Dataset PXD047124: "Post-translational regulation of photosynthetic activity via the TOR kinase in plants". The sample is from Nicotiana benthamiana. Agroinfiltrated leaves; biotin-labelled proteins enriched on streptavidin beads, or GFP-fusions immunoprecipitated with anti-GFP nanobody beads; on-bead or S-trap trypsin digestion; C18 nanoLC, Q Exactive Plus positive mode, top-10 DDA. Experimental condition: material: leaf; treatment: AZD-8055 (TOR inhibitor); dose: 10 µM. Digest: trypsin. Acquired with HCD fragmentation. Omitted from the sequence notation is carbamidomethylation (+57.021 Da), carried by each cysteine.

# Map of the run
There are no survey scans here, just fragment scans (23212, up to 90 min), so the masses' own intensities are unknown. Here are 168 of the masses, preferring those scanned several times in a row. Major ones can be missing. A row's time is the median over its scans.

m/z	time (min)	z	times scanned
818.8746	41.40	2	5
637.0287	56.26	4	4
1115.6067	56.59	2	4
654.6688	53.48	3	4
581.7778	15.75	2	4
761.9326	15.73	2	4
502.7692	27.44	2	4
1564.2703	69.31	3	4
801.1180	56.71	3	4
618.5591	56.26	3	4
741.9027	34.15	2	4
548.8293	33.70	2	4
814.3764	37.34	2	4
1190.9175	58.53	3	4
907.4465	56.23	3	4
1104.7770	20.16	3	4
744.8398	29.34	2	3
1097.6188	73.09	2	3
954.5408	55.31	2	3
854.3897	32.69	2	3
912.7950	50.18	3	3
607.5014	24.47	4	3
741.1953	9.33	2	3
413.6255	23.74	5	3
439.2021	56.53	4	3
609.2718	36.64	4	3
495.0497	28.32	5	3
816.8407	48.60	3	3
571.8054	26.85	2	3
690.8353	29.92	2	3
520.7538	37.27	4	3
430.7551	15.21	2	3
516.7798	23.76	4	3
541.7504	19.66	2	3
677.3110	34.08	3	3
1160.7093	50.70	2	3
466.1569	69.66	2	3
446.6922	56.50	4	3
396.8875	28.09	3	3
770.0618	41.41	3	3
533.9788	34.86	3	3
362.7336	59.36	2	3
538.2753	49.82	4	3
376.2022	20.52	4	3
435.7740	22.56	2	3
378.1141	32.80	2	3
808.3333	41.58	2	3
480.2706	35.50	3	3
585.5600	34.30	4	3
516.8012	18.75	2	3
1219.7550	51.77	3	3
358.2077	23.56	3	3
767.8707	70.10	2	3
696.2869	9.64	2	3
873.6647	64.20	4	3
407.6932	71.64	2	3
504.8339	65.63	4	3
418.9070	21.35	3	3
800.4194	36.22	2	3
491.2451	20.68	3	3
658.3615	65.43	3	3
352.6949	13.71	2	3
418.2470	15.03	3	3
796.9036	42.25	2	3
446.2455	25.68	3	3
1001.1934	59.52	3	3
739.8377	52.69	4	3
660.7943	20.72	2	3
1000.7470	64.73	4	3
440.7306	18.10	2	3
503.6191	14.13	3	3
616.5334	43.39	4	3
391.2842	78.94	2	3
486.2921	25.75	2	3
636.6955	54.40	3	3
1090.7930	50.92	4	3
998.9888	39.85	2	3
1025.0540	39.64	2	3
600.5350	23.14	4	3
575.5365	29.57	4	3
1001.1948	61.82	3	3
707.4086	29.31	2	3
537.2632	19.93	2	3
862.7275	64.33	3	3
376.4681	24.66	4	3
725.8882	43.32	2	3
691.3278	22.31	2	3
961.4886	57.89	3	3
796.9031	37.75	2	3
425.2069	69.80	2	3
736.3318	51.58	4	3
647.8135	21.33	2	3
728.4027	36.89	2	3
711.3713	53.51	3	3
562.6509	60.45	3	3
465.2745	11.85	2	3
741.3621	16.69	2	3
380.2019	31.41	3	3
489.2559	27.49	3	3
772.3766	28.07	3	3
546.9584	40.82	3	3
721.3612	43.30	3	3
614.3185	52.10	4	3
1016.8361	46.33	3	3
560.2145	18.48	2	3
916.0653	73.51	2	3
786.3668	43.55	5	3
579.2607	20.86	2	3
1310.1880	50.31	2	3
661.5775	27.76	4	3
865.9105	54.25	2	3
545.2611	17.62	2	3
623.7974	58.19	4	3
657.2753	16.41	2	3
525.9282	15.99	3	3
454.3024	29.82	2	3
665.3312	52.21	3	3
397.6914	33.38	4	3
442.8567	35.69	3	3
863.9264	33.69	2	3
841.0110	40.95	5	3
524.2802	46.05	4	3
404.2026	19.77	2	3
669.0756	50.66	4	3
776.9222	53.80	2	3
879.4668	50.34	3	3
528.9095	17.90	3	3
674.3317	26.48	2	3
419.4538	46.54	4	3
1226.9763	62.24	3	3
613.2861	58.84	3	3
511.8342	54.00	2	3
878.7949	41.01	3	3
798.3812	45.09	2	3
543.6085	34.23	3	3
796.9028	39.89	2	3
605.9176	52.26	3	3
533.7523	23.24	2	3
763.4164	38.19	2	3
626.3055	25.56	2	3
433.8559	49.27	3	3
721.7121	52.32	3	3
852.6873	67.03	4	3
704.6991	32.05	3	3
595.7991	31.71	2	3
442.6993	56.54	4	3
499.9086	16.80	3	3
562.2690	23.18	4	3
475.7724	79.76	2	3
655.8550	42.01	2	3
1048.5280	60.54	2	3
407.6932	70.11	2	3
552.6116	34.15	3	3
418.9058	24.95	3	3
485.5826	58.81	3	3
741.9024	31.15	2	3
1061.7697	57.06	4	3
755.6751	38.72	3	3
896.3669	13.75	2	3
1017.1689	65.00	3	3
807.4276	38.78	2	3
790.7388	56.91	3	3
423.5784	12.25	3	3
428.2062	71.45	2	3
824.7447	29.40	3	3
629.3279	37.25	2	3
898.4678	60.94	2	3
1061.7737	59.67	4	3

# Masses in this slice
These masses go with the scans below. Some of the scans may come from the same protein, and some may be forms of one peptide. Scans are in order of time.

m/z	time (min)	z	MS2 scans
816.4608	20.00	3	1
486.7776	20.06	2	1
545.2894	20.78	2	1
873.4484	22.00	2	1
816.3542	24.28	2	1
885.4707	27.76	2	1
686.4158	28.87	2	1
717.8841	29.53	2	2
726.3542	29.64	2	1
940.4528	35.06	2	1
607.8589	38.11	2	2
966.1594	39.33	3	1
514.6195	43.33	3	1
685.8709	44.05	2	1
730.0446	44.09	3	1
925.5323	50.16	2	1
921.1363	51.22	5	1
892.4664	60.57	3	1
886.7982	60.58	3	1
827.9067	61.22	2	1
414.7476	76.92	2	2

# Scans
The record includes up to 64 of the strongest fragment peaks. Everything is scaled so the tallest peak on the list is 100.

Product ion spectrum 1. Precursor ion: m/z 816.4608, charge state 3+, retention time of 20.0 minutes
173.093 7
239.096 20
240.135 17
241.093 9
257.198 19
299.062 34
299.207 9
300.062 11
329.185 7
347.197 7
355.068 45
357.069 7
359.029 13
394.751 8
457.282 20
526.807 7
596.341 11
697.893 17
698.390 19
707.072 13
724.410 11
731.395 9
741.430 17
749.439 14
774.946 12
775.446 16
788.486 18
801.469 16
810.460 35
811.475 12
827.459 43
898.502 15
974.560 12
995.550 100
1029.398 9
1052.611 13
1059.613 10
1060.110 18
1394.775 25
Peaks accounted for: none made
ID: no reliable match

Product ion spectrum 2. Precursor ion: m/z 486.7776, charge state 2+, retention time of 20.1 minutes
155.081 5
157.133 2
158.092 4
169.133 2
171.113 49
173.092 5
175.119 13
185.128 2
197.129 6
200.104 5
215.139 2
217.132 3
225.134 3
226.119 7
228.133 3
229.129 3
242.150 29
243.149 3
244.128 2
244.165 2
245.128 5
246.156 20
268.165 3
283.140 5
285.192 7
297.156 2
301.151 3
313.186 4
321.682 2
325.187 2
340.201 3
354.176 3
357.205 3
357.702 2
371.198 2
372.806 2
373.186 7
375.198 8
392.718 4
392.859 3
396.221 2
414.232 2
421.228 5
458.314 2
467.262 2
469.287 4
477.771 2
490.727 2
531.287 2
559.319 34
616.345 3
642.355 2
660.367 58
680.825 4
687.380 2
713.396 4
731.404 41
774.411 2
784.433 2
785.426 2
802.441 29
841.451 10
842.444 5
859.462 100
Peaks accounted for: {"internal-AT-H2O": 155.08, "internal-AL-CO": 157.13, "y1-NH3": 158.09, "b2": 171.11, "internal-AT": 173.09, "y1": 175.12, "internal-AL": 185.13, "internal-GAA": 200.10, "internal-AAT-H2O": 226.12, "y2-NH3": 229.13, "b3": 242.15, "internal-AAT": 244.13, "y2": 246.16, "a4": 285.19, "internal-GAAT": 301.15, "b4": 313.19, "y6-H2O 2+": 321.68, "y7-H2O 2+": 357.21, "y3": 375.20, "y8-H2O 2+": 392.72, "b5-H2O": 396.22, "b5": 414.23, "y9-H2O 2+": 421.23, "b6-H2O": 467.26, "parent-H2O 2+": 477.77, "y5": 559.32, "y6-H2O": 642.36, "y6": 660.37, "y7-H2O": 713.40, "y7": 731.40, "y8-H2O": 784.43, "y8": 802.44, "y9-H2O": 841.45, "y9-NH3": 842.44, "y9": 859.46}
ID: IGAATALEAR (confident)
From: Lysosomal beta glucosidase-like (LOC104210048, A0A1U7V4I9, Nicotiana sylvestris)

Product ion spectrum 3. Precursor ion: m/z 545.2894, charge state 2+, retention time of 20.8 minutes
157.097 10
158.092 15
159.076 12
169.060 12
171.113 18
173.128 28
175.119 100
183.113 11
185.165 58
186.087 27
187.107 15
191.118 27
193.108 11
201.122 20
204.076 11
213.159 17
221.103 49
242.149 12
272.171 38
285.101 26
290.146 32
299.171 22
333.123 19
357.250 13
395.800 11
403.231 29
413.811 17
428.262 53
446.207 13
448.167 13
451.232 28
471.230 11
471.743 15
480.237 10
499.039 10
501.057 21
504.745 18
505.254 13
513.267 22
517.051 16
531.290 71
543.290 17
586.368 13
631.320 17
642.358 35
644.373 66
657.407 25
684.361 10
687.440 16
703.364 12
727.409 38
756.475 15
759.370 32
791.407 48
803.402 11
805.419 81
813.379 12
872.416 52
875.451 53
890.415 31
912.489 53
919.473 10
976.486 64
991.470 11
Peaks accounted for: {"y1-NH3": 158.09, "b2": 171.11, "y1": 175.12, "y2": 290.15, "b3": 299.17, "internal-GQM(+15.99)": 333.12, "y3": 403.23, "b4": 446.21, "y7-H2O 2+": 451.23, "y8-NH3 2+": 480.24, "y4": 531.29, "y5": 644.37, "y6-CH4SO": 727.41, "y6": 791.41, "y8-CH4SO": 912.49, "y7": 919.47, "y8": 976.49}
ID: IGQM(+15.99)IQIDR (confident)
From: Lysosomal beta glucosidase-like (LOC104210048, A0A1U7V4I9, Nicotiana sylvestris)

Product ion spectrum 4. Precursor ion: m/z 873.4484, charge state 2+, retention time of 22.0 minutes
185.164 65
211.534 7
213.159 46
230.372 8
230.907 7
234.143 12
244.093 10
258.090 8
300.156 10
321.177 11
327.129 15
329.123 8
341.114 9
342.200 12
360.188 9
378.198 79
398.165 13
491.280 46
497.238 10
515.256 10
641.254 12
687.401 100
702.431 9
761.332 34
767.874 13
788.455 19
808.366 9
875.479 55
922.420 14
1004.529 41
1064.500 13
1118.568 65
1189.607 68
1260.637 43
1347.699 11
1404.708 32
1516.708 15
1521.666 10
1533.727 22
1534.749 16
Peaks accounted for: {"a2": 185.16, "b2": 213.16, "y2": 234.14, "internal-NE": 244.09, "internal-IEG": 300.16, "y3": 321.18, "b3": 342.20, "y4-H2O": 360.19, "y4": 378.20, "y5": 491.28, "y7": 687.40, "y8": 788.46, "y9": 875.48, "y10": 1004.53, "y11": 1118.57, "y12": 1189.61, "y13": 1260.64, "y14": 1347.70, "y15": 1404.71, "y16-NH3": 1516.71, "y16": 1533.73}
ID: VIEGSAANESTPVIGSSK (confident)
From: Coilin (A0A650DI44, Nicotiana benthamiana)

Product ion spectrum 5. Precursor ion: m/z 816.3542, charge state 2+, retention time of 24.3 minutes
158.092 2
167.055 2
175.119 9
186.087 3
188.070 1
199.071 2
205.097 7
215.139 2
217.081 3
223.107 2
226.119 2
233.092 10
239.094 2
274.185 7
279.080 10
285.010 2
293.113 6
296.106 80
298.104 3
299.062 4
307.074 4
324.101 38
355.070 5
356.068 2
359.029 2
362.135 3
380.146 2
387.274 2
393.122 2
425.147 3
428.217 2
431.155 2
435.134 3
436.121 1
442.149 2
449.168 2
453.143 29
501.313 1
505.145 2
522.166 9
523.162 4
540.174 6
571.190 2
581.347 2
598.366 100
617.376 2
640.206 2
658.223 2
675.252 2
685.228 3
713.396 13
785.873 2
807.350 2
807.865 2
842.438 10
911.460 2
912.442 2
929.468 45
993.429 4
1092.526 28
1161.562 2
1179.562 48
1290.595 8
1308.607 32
Peaks accounted for: {"y1-NH3": 158.09, "y1": 175.12, "internal-ES-H2O": 199.07, "internal-ES": 217.08, "y2": 274.19, "internal-YE": 293.11, "a2": 296.11, "b2": 324.10, "internal-YES-H2O": 362.14, "internal-YES": 380.15, "y3": 387.27, "a3": 425.15, "b3-H2O": 435.13, "b3": 453.14, "y4": 501.31, "b4-H2O": 522.17, "b4": 540.17, "y5-NH3": 581.35, "y5": 598.37, "b5-H2O": 685.23, "y6": 713.40, "parent-H2O 2+": 807.35, "y7": 842.44, "y8-H2O": 911.46, "y8-NH3": 912.44, "y8": 929.47, "y9": 1092.53, "y10-H2O": 1161.56, "y10": 1179.56, "y11-H2O": 1290.60, "y11": 1308.61}
ID: CYESYSEDPNIVR (confident)
From: Lysosomal beta glucosidase-like (LOC104210048, A0A1U7V4I9, Nicotiana sylvestris)

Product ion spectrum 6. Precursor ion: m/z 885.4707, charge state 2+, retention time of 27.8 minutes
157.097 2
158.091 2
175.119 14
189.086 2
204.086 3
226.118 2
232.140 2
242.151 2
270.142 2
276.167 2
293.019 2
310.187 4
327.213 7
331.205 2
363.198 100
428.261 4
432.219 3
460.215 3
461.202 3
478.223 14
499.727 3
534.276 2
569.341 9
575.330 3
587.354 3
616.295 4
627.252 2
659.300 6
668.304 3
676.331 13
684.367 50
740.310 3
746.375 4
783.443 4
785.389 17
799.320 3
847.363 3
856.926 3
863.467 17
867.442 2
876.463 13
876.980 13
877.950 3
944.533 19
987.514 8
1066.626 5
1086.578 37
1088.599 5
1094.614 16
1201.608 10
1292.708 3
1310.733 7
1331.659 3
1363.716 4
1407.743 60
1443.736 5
Peaks accounted for: {"y1-NH3": 158.09, "y1": 175.12, "internal-ST": 189.09, "y2": 276.17, "b3-NH3": 310.19, "b3": 327.21, "y3": 363.20, "y4-H2O": 460.22, "y4-NH3": 461.20, "y4": 478.22, "b5": 569.34, "y6-NH3": 659.30, "y6": 676.33, "b6": 684.37, "b7": 783.44, "b8-NH3": 867.44, "parent-H2O 2+": 876.46, "y9": 987.51, "a10": 1066.63, "y10": 1086.58, "b10": 1094.61, "y11": 1201.61, "b12": 1292.71, "b13": 1407.74, "y13": 1443.74}
ID: IGRIEDVTPIPTDSTR (confident)
From: 40S ribosomal protein S14-2 (LOC104234655, A0A1U7X6S8, Nicotiana sylvestris)

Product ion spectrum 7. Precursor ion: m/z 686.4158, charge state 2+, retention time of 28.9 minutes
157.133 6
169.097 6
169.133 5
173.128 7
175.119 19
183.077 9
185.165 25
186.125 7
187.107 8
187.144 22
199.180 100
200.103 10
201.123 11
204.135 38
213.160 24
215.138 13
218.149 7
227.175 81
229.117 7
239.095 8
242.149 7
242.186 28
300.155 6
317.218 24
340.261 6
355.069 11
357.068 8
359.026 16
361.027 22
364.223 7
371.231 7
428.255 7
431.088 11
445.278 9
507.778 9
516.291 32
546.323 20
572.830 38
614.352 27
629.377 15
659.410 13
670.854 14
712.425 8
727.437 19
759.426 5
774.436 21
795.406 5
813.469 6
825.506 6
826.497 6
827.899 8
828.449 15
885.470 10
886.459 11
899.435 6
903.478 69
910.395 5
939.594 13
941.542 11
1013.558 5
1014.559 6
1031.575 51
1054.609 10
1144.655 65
Peaks accounted for: {"y2-H2O": 186.13, "y2-NH3": 187.11, "internal-IT-CO": 187.14, "a2": 199.18, "internal-DI-CO": 201.12, "y2": 204.14, "internal-IT": 215.14, "b2": 227.18, "internal-DI": 229.12, "internal-QL": 242.15, "internal-LK": 242.19, "y3": 317.22, "b3": 340.26, "internal-LKE": 371.23, "y4-NH3": 428.26, "y4": 445.28, "y9-NH3 2+": 507.78, "y9 2+": 516.29, "y5": 546.32, "y10 2+": 572.83, "y11 2+": 629.38, "y6": 659.41, "b6": 712.43, "y7": 774.44, "b7": 825.51, "y8-H2O": 885.47, "y8-NH3": 886.46, "y8": 903.48, "y9-H2O": 1013.56, "y9-H2O 13C": 1014.56, "y9": 1031.58, "b9": 1054.61, "y10": 1144.66}
ID: IILKEDITQLGK via the M+1 peak (confident)
From: Large ribosomal subunit protein bL9c-like isoform X1 (LOC107817294, A0AC58RZD1, Nicotiana tabacum)

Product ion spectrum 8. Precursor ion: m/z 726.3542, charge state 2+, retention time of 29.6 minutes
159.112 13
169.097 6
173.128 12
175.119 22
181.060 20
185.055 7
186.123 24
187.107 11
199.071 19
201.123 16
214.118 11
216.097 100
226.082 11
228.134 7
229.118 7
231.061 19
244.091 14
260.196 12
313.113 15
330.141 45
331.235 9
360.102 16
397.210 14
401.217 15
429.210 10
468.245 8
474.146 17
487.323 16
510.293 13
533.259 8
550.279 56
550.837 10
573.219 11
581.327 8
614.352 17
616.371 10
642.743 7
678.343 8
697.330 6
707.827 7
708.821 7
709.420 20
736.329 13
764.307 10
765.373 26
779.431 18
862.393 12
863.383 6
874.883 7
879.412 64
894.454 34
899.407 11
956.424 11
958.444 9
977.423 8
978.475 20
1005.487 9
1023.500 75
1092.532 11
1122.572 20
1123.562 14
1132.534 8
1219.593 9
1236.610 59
Peaks accounted for: {"b2-NH3": 199.07, "b2": 216.10, "y2": 260.20, "b3-NH3": 313.11, "b3": 330.14, "a4": 401.22, "b4": 429.21, "y4": 487.32, "y5": 616.37, "y6": 779.43, "y7": 894.45, "y8-H2O": 1005.49, "y8": 1023.50, "y9": 1122.57, "y10-NH3": 1219.59, "y10": 1236.61}
ID: SQNVEDYENIIK (confident)
From: Apoptosis inhibitor 5-like protein API5 (LOC107806724, A0A1S4BC20, Nicotiana tabacum)
Probable co-eluting peptide: DDENVNSQPFMR (2+, m/z 726.31): y1 175.12, b2 231.06, b3 360.10, b4 474.15, y4 550.28, b5 573.22, y5 678.34, y6 765.37, y7 879.41, y8 978.48, y9 1092.53

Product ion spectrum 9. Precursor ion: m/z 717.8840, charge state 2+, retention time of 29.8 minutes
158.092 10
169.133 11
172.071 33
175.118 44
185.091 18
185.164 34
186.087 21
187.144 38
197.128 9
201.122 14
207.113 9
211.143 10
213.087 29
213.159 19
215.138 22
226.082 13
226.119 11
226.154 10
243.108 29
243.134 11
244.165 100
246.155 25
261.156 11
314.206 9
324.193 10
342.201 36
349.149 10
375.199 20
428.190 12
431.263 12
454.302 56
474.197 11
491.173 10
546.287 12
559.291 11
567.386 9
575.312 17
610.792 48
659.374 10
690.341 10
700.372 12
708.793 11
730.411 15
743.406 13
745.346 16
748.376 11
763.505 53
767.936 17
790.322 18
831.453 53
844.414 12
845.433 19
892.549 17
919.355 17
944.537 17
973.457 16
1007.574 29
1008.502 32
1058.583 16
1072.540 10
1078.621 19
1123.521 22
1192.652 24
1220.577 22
Peaks accounted for: {"b2": 172.07, "b3-NH3": 226.08, "y2-H2O": 226.15, "b3": 243.11, "y2": 244.17, "b5": 428.19, "y4": 454.30, "y5": 567.39, "y7": 763.51, "y8": 892.55, "y9": 1007.57, "y11": 1192.65}
ID: NGANADEPVLPLPK (confident)
From: Lysosomal beta glucosidase-like (LOC104210048, A0A1U7V4I9, Nicotiana sylvestris)
Probable co-eluting peptide: LTPDYDALDVANK (2+, m/z 717.86): b2 215.14, y2 261.16, y4 431.26, y5 546.29, y6 659.37, y7 730.41, y8 845.43, y9 1008.50, y10 1123.52, y11 1220.58

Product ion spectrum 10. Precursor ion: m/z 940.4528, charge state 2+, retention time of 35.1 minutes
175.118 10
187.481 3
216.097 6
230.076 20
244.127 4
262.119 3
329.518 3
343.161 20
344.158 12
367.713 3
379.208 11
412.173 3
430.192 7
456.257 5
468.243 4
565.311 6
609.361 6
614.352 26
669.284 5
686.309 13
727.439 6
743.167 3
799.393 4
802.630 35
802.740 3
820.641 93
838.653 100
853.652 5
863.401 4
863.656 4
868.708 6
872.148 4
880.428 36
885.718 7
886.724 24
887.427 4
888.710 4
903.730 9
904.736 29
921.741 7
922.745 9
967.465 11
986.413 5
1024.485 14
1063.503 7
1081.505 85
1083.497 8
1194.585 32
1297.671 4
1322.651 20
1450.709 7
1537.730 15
Peaks accounted for: {"y1": 175.12, "internal-SQ": 216.10, "b2": 230.08, "internal-SVG": 244.13, "b3": 343.16, "internal-SQQ": 344.16, "y3": 379.21, "b4": 430.19, "y5": 565.31, "b6-NH3": 669.28, "b6": 686.31, "b7": 799.39, "y8-NH3": 863.40, "y8": 880.43, "y9": 967.47, "y10": 1024.49, "y11-H2O": 1063.50, "y11": 1081.51, "y12": 1194.59, "y13": 1322.65, "y14": 1450.71, "y15": 1537.73}
ID: NDISQQIGGSPMSSVGFR (confident)
From: AT-hook motif nuclear-localized protein (LOC104215176, A0A1U7VLL0, Nicotiana sylvestris)

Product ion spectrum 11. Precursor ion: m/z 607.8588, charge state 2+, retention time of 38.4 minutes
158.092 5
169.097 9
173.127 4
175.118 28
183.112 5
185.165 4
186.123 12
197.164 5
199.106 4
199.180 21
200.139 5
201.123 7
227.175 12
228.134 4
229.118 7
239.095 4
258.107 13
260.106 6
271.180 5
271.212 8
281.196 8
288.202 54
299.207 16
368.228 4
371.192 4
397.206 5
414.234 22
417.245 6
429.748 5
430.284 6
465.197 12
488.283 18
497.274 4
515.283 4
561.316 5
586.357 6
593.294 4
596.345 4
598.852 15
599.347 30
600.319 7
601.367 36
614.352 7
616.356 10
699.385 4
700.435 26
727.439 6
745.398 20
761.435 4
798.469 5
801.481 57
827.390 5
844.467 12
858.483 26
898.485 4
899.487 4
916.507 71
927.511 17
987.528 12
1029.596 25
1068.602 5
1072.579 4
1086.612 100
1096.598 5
Peaks accounted for: {"y1-NH3": 158.09, "y1": 175.12, "internal-EV-CO": 201.12, "internal-EV": 229.12, "y2-NH3": 271.18, "y2": 288.20, "y8 2+": 429.75, "y4": 488.28, "b5-H2O": 497.27, "b5": 515.28, "a6": 586.36, "b6-H2O": 596.35, "parent-H2O 2+": 598.85, "parent-NH3 2+": 599.35, "y5": 601.37, "b6": 614.35, "y6": 700.44, "b7": 727.44, "b9": 927.51, "y10-H2O": 1068.60, "y10": 1086.61}
ID: KEVSAVLEAIR (fairly confident) or KEVSAVLAEIR (doubtful)
From: Uncharacterized protein LOC104239475 (LOC104239475, A0A1U7XND2, Nicotiana sylvestris)

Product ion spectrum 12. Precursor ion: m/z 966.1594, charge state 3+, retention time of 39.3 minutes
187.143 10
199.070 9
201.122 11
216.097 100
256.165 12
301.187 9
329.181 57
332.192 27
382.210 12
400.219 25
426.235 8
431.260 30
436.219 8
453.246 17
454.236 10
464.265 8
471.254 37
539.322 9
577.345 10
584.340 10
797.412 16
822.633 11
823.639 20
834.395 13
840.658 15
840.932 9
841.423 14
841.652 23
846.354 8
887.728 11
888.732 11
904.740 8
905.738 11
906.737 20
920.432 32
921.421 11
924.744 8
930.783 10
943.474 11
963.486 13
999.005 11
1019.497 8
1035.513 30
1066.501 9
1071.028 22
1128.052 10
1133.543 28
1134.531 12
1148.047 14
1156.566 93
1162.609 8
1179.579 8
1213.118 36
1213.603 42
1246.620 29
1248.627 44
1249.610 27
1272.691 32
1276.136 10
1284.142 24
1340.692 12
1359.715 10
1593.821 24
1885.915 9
Peaks accounted for: {"b2-NH3": 199.07, "b2": 216.10, "internal-LAA": 256.17, "a3": 301.19, "b3": 329.18, "y3": 332.19, "b4-H2O": 382.21, "b4": 400.22, "y4": 431.26, "b5-H2O": 453.25, "b5": 471.25, "b6": 584.34, "y15 2+": 797.41, "y16 2+": 840.93, "y9": 920.43, "y10": 1019.50, "y20 2+": 1035.51, "y21 2+": 1071.03, "y22 2+": 1128.05, "y11": 1133.54, "y23-NH3 2+": 1148.05, "y23 2+": 1156.57, "y24 2+": 1213.12, "y12": 1246.62, "y25 2+": 1248.63, "y26 2+": 1284.14, "y27 2+": 1340.69, "y13": 1359.72, "y15": 1593.82}
ID: SQLAALGNAGQGFSPHIINVSTGEDVGQK via the M+1 peak (confident)
From: AT-hook motif nuclear-localized protein (LOC104215176, A0A1U7VLL0, Nicotiana sylvestris)

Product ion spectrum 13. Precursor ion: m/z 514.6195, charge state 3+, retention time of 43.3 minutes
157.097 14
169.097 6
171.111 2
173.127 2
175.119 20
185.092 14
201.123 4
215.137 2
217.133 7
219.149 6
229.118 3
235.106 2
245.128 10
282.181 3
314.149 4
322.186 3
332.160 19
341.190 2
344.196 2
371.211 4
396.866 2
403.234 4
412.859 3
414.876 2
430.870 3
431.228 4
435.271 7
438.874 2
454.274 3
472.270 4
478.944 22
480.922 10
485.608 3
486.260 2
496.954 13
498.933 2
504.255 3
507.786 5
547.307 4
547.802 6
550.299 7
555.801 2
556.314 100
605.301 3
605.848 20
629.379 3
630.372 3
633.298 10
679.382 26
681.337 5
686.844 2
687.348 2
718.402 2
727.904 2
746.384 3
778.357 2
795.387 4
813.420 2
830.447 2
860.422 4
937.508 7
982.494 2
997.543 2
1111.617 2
Peaks accounted for: {"a2": 157.10, "internal-PA": 169.10, "y1": 175.12, "b2": 185.09, "internal-PF-CO": 217.13, "internal-PF": 245.13, "internal-PAL": 282.18, "b3-H2O": 314.15, "b3": 332.16, "internal-PFV": 344.20, "a4": 403.23, "b4": 431.23, "y8 2+": 472.27, "y13 3+": 485.61, "y9 2+": 507.79, "y10-H2O 2+": 547.31, "y10-NH3 2+": 547.80, "y10 2+": 556.31, "y11 2+": 605.85, "y5": 630.37, "y12 2+": 679.38, "y13 2+": 727.90, "y7-NH3": 813.42, "y7": 830.45, "y9-NH3": 997.54, "y10": 1111.62}
ID: SPFVPALAEALRDR (confident)
From: Calcium homeostasis endoplasmic reticulum protein-like (LOC104248234, A0A1U7YF76, Nicotiana sylvestris)

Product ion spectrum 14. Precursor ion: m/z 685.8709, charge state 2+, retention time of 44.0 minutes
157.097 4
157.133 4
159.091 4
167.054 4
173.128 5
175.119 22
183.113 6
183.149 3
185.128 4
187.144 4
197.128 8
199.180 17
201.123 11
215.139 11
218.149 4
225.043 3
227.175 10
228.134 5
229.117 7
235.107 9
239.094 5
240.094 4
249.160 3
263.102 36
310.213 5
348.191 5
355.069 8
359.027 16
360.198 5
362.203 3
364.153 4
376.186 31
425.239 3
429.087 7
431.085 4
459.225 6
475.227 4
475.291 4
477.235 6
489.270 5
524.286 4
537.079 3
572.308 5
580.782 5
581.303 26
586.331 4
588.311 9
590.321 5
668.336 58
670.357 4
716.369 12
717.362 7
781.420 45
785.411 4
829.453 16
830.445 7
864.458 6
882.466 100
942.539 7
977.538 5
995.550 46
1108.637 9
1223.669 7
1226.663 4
Peaks accounted for: {"internal-LS-CO": 173.13, "y1": 175.12, "internal-LS-H2O": 183.11, "internal-LT-CO": 187.14, "internal-LT-H2O": 197.13, "internal-IL-CO": 199.18, "internal-LS": 201.12, "internal-LT": 215.14, "internal-IL": 227.18, "internal-DI": 229.12, "a2": 235.11, "b2": 263.10, "a3": 348.19, "b3": 376.19, "b4": 489.27, "y4": 524.29, "b5-H2O": 572.31, "y5": 581.30, "b5": 590.32, "y6": 668.34, "y7": 781.42, "y8-H2O": 864.46, "y8": 882.47, "y9-H2O": 977.54, "y9": 995.55, "y10": 1108.64, "y11": 1223.67}
ID: FDILTLSGSYVR (confident)
From: AT-hook motif nuclear-localized protein (LOC104215176, A0A1U7VLL0, Nicotiana sylvestris)

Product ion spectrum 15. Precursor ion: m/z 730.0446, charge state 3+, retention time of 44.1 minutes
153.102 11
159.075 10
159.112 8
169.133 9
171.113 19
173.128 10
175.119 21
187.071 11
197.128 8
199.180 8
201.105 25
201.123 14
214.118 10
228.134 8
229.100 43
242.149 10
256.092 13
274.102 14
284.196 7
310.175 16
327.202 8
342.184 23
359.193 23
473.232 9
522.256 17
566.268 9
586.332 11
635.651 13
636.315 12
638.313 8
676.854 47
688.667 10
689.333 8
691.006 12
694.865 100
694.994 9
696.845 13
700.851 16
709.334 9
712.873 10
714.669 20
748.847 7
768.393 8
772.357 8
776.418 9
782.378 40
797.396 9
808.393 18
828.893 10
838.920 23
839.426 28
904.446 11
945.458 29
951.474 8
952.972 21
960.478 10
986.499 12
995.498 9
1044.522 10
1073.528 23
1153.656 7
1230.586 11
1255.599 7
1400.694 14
Peaks accounted for: {"b2-H2O": 153.10, "b2": 171.11, "b3": 284.20, "y2": 310.18, "internal-IPM": 342.18, "y8 2+": 473.23, "y17 3+": 635.65, "y13 2+": 700.85, "y14 2+": 782.38, "y7": 808.39, "y15 2+": 838.92, "y15 2+ 13C": 839.43, "y16 2+": 904.45, "y8": 945.46, "y17 2+": 952.97, "y9": 1044.52, "y11": 1230.59, "y13": 1400.69}
ID: LGIPMIYGIDAVHGNNNVYK (confident)
From: Lysosomal beta glucosidase-like (LOC104210048, A0A1U7V4I9, Nicotiana sylvestris)

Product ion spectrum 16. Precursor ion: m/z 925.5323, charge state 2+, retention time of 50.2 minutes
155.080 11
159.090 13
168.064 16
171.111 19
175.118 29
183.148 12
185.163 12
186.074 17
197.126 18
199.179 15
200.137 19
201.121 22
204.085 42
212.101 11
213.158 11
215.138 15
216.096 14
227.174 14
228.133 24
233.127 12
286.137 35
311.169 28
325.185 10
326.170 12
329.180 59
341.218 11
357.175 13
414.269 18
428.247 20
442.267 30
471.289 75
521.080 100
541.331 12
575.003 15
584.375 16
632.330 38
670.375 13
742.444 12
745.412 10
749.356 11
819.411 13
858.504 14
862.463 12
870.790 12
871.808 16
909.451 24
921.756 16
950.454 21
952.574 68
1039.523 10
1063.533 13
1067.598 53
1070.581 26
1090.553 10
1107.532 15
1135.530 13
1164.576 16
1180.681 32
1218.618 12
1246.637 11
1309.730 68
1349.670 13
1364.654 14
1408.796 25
Peaks accounted for: {"b2-H2O": 197.13, "b2": 215.14, "b3-H2O": 311.17, "internal-LPN": 325.19, "internal-IDP": 326.17, "b3": 329.18, "a4": 414.27, "internal-TNLV": 428.25, "b4": 442.27, "y4": 471.29, "b5": 541.33, "y5": 584.38, "b6": 670.38, "y7": 742.44, "y9": 952.57, "y10": 1067.60, "y11": 1180.68, "y12": 1309.73, "y13": 1408.80}
ID: LTNLVEIDPLASLPNLK (confident)
From: U2 small nuclear ribonucleoprotein A' (LOC107774413, A0A1S3YBD8, Nicotiana tabacum)

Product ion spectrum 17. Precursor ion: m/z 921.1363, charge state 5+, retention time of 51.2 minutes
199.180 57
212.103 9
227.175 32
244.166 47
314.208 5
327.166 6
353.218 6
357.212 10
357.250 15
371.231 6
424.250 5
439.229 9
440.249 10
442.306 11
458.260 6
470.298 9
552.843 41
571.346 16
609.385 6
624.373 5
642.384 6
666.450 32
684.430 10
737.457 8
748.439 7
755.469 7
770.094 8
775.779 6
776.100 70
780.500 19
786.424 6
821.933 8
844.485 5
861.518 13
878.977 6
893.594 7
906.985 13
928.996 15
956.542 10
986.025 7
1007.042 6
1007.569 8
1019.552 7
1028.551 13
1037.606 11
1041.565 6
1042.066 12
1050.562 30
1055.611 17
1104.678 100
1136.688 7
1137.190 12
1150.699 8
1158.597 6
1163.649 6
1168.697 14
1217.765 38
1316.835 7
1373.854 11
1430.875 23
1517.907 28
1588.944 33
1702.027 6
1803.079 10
Peaks accounted for: none made
ID: not identified

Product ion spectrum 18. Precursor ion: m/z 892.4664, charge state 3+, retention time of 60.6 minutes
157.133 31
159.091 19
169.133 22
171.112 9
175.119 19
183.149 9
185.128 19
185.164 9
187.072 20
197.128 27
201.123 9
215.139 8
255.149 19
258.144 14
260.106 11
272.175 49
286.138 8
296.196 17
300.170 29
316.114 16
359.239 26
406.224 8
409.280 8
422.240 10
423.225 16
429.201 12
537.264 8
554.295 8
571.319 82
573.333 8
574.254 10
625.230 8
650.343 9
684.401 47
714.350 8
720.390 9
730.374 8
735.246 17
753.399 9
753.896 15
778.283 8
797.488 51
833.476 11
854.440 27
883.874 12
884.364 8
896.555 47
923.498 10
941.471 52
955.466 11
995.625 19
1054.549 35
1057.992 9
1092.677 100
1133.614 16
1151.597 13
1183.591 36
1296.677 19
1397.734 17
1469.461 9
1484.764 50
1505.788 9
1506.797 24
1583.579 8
Peaks accounted for: {"b2": 171.11, "b3": 258.14, "y4": 406.22, "b13 2+": 714.35, "y7": 720.39, "y8": 833.48, "b9": 923.50, "y11": 1133.61, "b11": 1151.60}
ID: GLSRPLPSDVEM(+15.99)ELSNVLNSLTGTK via the M+2 peak (fairly confident)
From: Calcium homeostasis endoplasmic reticulum protein-like (LOC104248234, A0A1U7YF76, Nicotiana sylvestris)

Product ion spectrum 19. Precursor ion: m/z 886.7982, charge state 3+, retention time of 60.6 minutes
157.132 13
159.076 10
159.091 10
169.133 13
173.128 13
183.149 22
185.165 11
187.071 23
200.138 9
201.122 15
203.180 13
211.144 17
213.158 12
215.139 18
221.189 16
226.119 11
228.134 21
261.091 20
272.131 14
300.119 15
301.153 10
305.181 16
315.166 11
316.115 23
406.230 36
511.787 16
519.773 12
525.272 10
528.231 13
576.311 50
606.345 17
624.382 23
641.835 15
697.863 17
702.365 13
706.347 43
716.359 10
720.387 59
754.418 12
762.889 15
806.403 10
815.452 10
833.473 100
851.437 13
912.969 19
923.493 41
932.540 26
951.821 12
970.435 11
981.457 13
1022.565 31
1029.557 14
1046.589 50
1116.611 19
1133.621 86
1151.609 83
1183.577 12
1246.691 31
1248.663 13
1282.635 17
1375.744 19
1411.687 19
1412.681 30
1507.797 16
Peaks accounted for: {"internal-TG": 159.08, "internal-LS-CO": 173.13, "internal-PL-CO": 183.15, "internal-VL-CO": 185.17, "internal-LN-CO": 200.14, "internal-LS": 201.12, "internal-PL": 211.14, "internal-VL": 213.16, "internal-LT": 215.14, "internal-LN": 228.13, "internal-EM": 261.09, "internal-PSD": 300.12, "y3": 305.18, "internal-LSN": 315.17, "y4": 406.23, "b10 2+": 511.79, "internal-PSDVE": 528.23, "b11 2+": 576.31, "y6": 606.35, "b6": 624.38, "b12 2+": 641.84, "b13 2+": 706.35, "y7": 720.39, "b14 2+": 762.89, "b15 2+": 806.40, "y8-H2O": 815.45, "y8": 833.47, "b17 2+": 912.97, "b9": 923.49, "y9": 932.54, "b10": 1022.57, "y10-NH3": 1029.56, "y10": 1046.59, "y11": 1133.62, "b11": 1151.61, "y12": 1246.69, "b12": 1282.64, "y13": 1375.74, "b13": 1411.69, "b13 13C": 1412.68}
ID: GLSRPLPSDVEMELSNVLNSLTGTK via the M+1 peak (confident)
From: Calcium homeostasis endoplasmic reticulum protein-like (LOC104248234, A0A1U7YF76, Nicotiana sylvestris)

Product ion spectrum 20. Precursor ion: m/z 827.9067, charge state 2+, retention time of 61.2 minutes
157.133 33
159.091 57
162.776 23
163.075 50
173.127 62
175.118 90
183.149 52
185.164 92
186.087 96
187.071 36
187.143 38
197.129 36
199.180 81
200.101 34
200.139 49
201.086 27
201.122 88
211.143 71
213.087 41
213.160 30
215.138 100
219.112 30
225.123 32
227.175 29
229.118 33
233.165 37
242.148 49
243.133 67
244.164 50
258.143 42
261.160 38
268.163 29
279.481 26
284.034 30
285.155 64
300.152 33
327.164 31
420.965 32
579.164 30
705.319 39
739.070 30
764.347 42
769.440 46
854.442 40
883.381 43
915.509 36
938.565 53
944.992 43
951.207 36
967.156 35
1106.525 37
Peaks accounted for: none made
ID: unassigned

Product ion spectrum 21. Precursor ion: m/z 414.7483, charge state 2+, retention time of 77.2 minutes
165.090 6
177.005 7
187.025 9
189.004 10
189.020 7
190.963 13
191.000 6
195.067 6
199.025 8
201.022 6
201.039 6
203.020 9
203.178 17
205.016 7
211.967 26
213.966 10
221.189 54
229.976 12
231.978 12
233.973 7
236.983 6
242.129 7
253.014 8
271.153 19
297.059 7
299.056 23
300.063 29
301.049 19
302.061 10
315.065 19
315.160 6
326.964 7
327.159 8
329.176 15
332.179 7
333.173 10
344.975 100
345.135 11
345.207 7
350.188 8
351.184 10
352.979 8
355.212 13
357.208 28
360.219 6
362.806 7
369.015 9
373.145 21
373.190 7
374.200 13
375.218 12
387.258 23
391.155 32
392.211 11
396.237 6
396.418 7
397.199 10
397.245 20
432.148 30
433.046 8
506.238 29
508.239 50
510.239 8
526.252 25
Peaks accounted for: none made
ID: no peptide assigned

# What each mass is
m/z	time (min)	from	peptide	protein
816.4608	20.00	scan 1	unlabelled	-
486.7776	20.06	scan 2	IGAATALEAR	Lysosomal beta glucosidase-like (A0A1U7V4I9)
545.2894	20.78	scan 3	IGQM(+15.99)IQIDR	Lysosomal beta glucosidase-like (A0A1U7V4I9)
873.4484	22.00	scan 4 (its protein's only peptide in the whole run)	VIEGSAANESTPVIGSSK	Coilin (A0A650DI44) (rests on one peptide)
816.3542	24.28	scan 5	CYESYSEDPNIVR	Lysosomal beta glucosidase-like (A0A1U7V4I9)
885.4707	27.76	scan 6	IGRIEDVTPIPTDSTR	40S ribosomal protein S14-2 (A0A1U7X6S8)
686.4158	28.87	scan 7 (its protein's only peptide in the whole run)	IILKEDITQLGK via the M+1 peak	Large ribosomal subunit protein bL9c-like isoform X1 (A0AC58RZD1) (rests on one peptide)
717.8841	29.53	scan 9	NGANADEPVLPLPK	Lysosomal beta glucosidase-like (A0A1U7V4I9)
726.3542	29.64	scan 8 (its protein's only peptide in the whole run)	SQNVEDYENIIK	Apoptosis inhibitor 5-like protein API5 (A0A1S4BC20) (rests on one peptide)
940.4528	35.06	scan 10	NDISQQIGGSPMSSVGFR	AT-hook motif nuclear-localized protein (A0A1U7VLL0)
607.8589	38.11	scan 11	KEVSAVLEAIR	Uncharacterized protein LOC104239475 (A0A1U7XND2)
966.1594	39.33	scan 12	SQLAALGNAGQGFSPHIINVSTGEDVGQK via the M+1 peak	AT-hook motif nuclear-localized protein (A0A1U7VLL0)
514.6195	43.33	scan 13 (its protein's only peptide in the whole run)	SPFVPALAEALRDR	Calcium homeostasis endoplasmic reticulum protein-like (A0A1U7YF76) (rests on one peptide)
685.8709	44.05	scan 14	FDILTLSGSYVR	AT-hook motif nuclear-localized protein (A0A1U7VLL0)
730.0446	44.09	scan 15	LGIPMIYGIDAVHGNNNVYK	Lysosomal beta glucosidase-like (A0A1U7V4I9)
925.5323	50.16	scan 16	LTNLVEIDPLASLPNLK	U2 small nuclear ribonucleoprotein A' (A0A1S3YBD8)
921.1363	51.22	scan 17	unlabelled	-
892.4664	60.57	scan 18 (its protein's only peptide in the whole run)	GLSRPLPSDVEM(+15.99)ELSNVLNSLTGTK via the M+2 peak	Calcium homeostasis endoplasmic reticulum protein-like (A0A1U7YF76) (rests on one peptide)
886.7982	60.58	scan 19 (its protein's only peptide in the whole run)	GLSRPLPSDVEMELSNVLNSLTGTK via the M+1 peak	Calcium homeostasis endoplasmic reticulum protein-like (A0A1U7YF76) (rests on one peptide)
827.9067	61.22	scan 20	unlabelled	-
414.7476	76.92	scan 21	unlabelled	-

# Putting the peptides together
- Scans 2, 3, 5, 9 and 15: 5 peptides of Lysosomal beta glucosidase-like (LOC104210048, A0A1U7V4I9, Nicotiana sylvestris). These scans cover residues 53-61, 110-129, 151-160, 183-195 and 418-431 of its 628 residues.
- Scans 10, 12 and 14: 3 peptides of AT-hook motif nuclear-localized protein (LOC104215176, A0A1U7VLL0, Nicotiana sylvestris). These scans cover residues 124-152, 194-205 and 259-276 of its 330 residues.
- Scans 13, 18 and 19: 2 peptides of Calcium homeostasis endoplasmic reticulum protein-like (LOC104248234, A0A1U7YF76, Nicotiana sylvestris). These scans cover residues 256-280 and 294-307 of its 673 residues.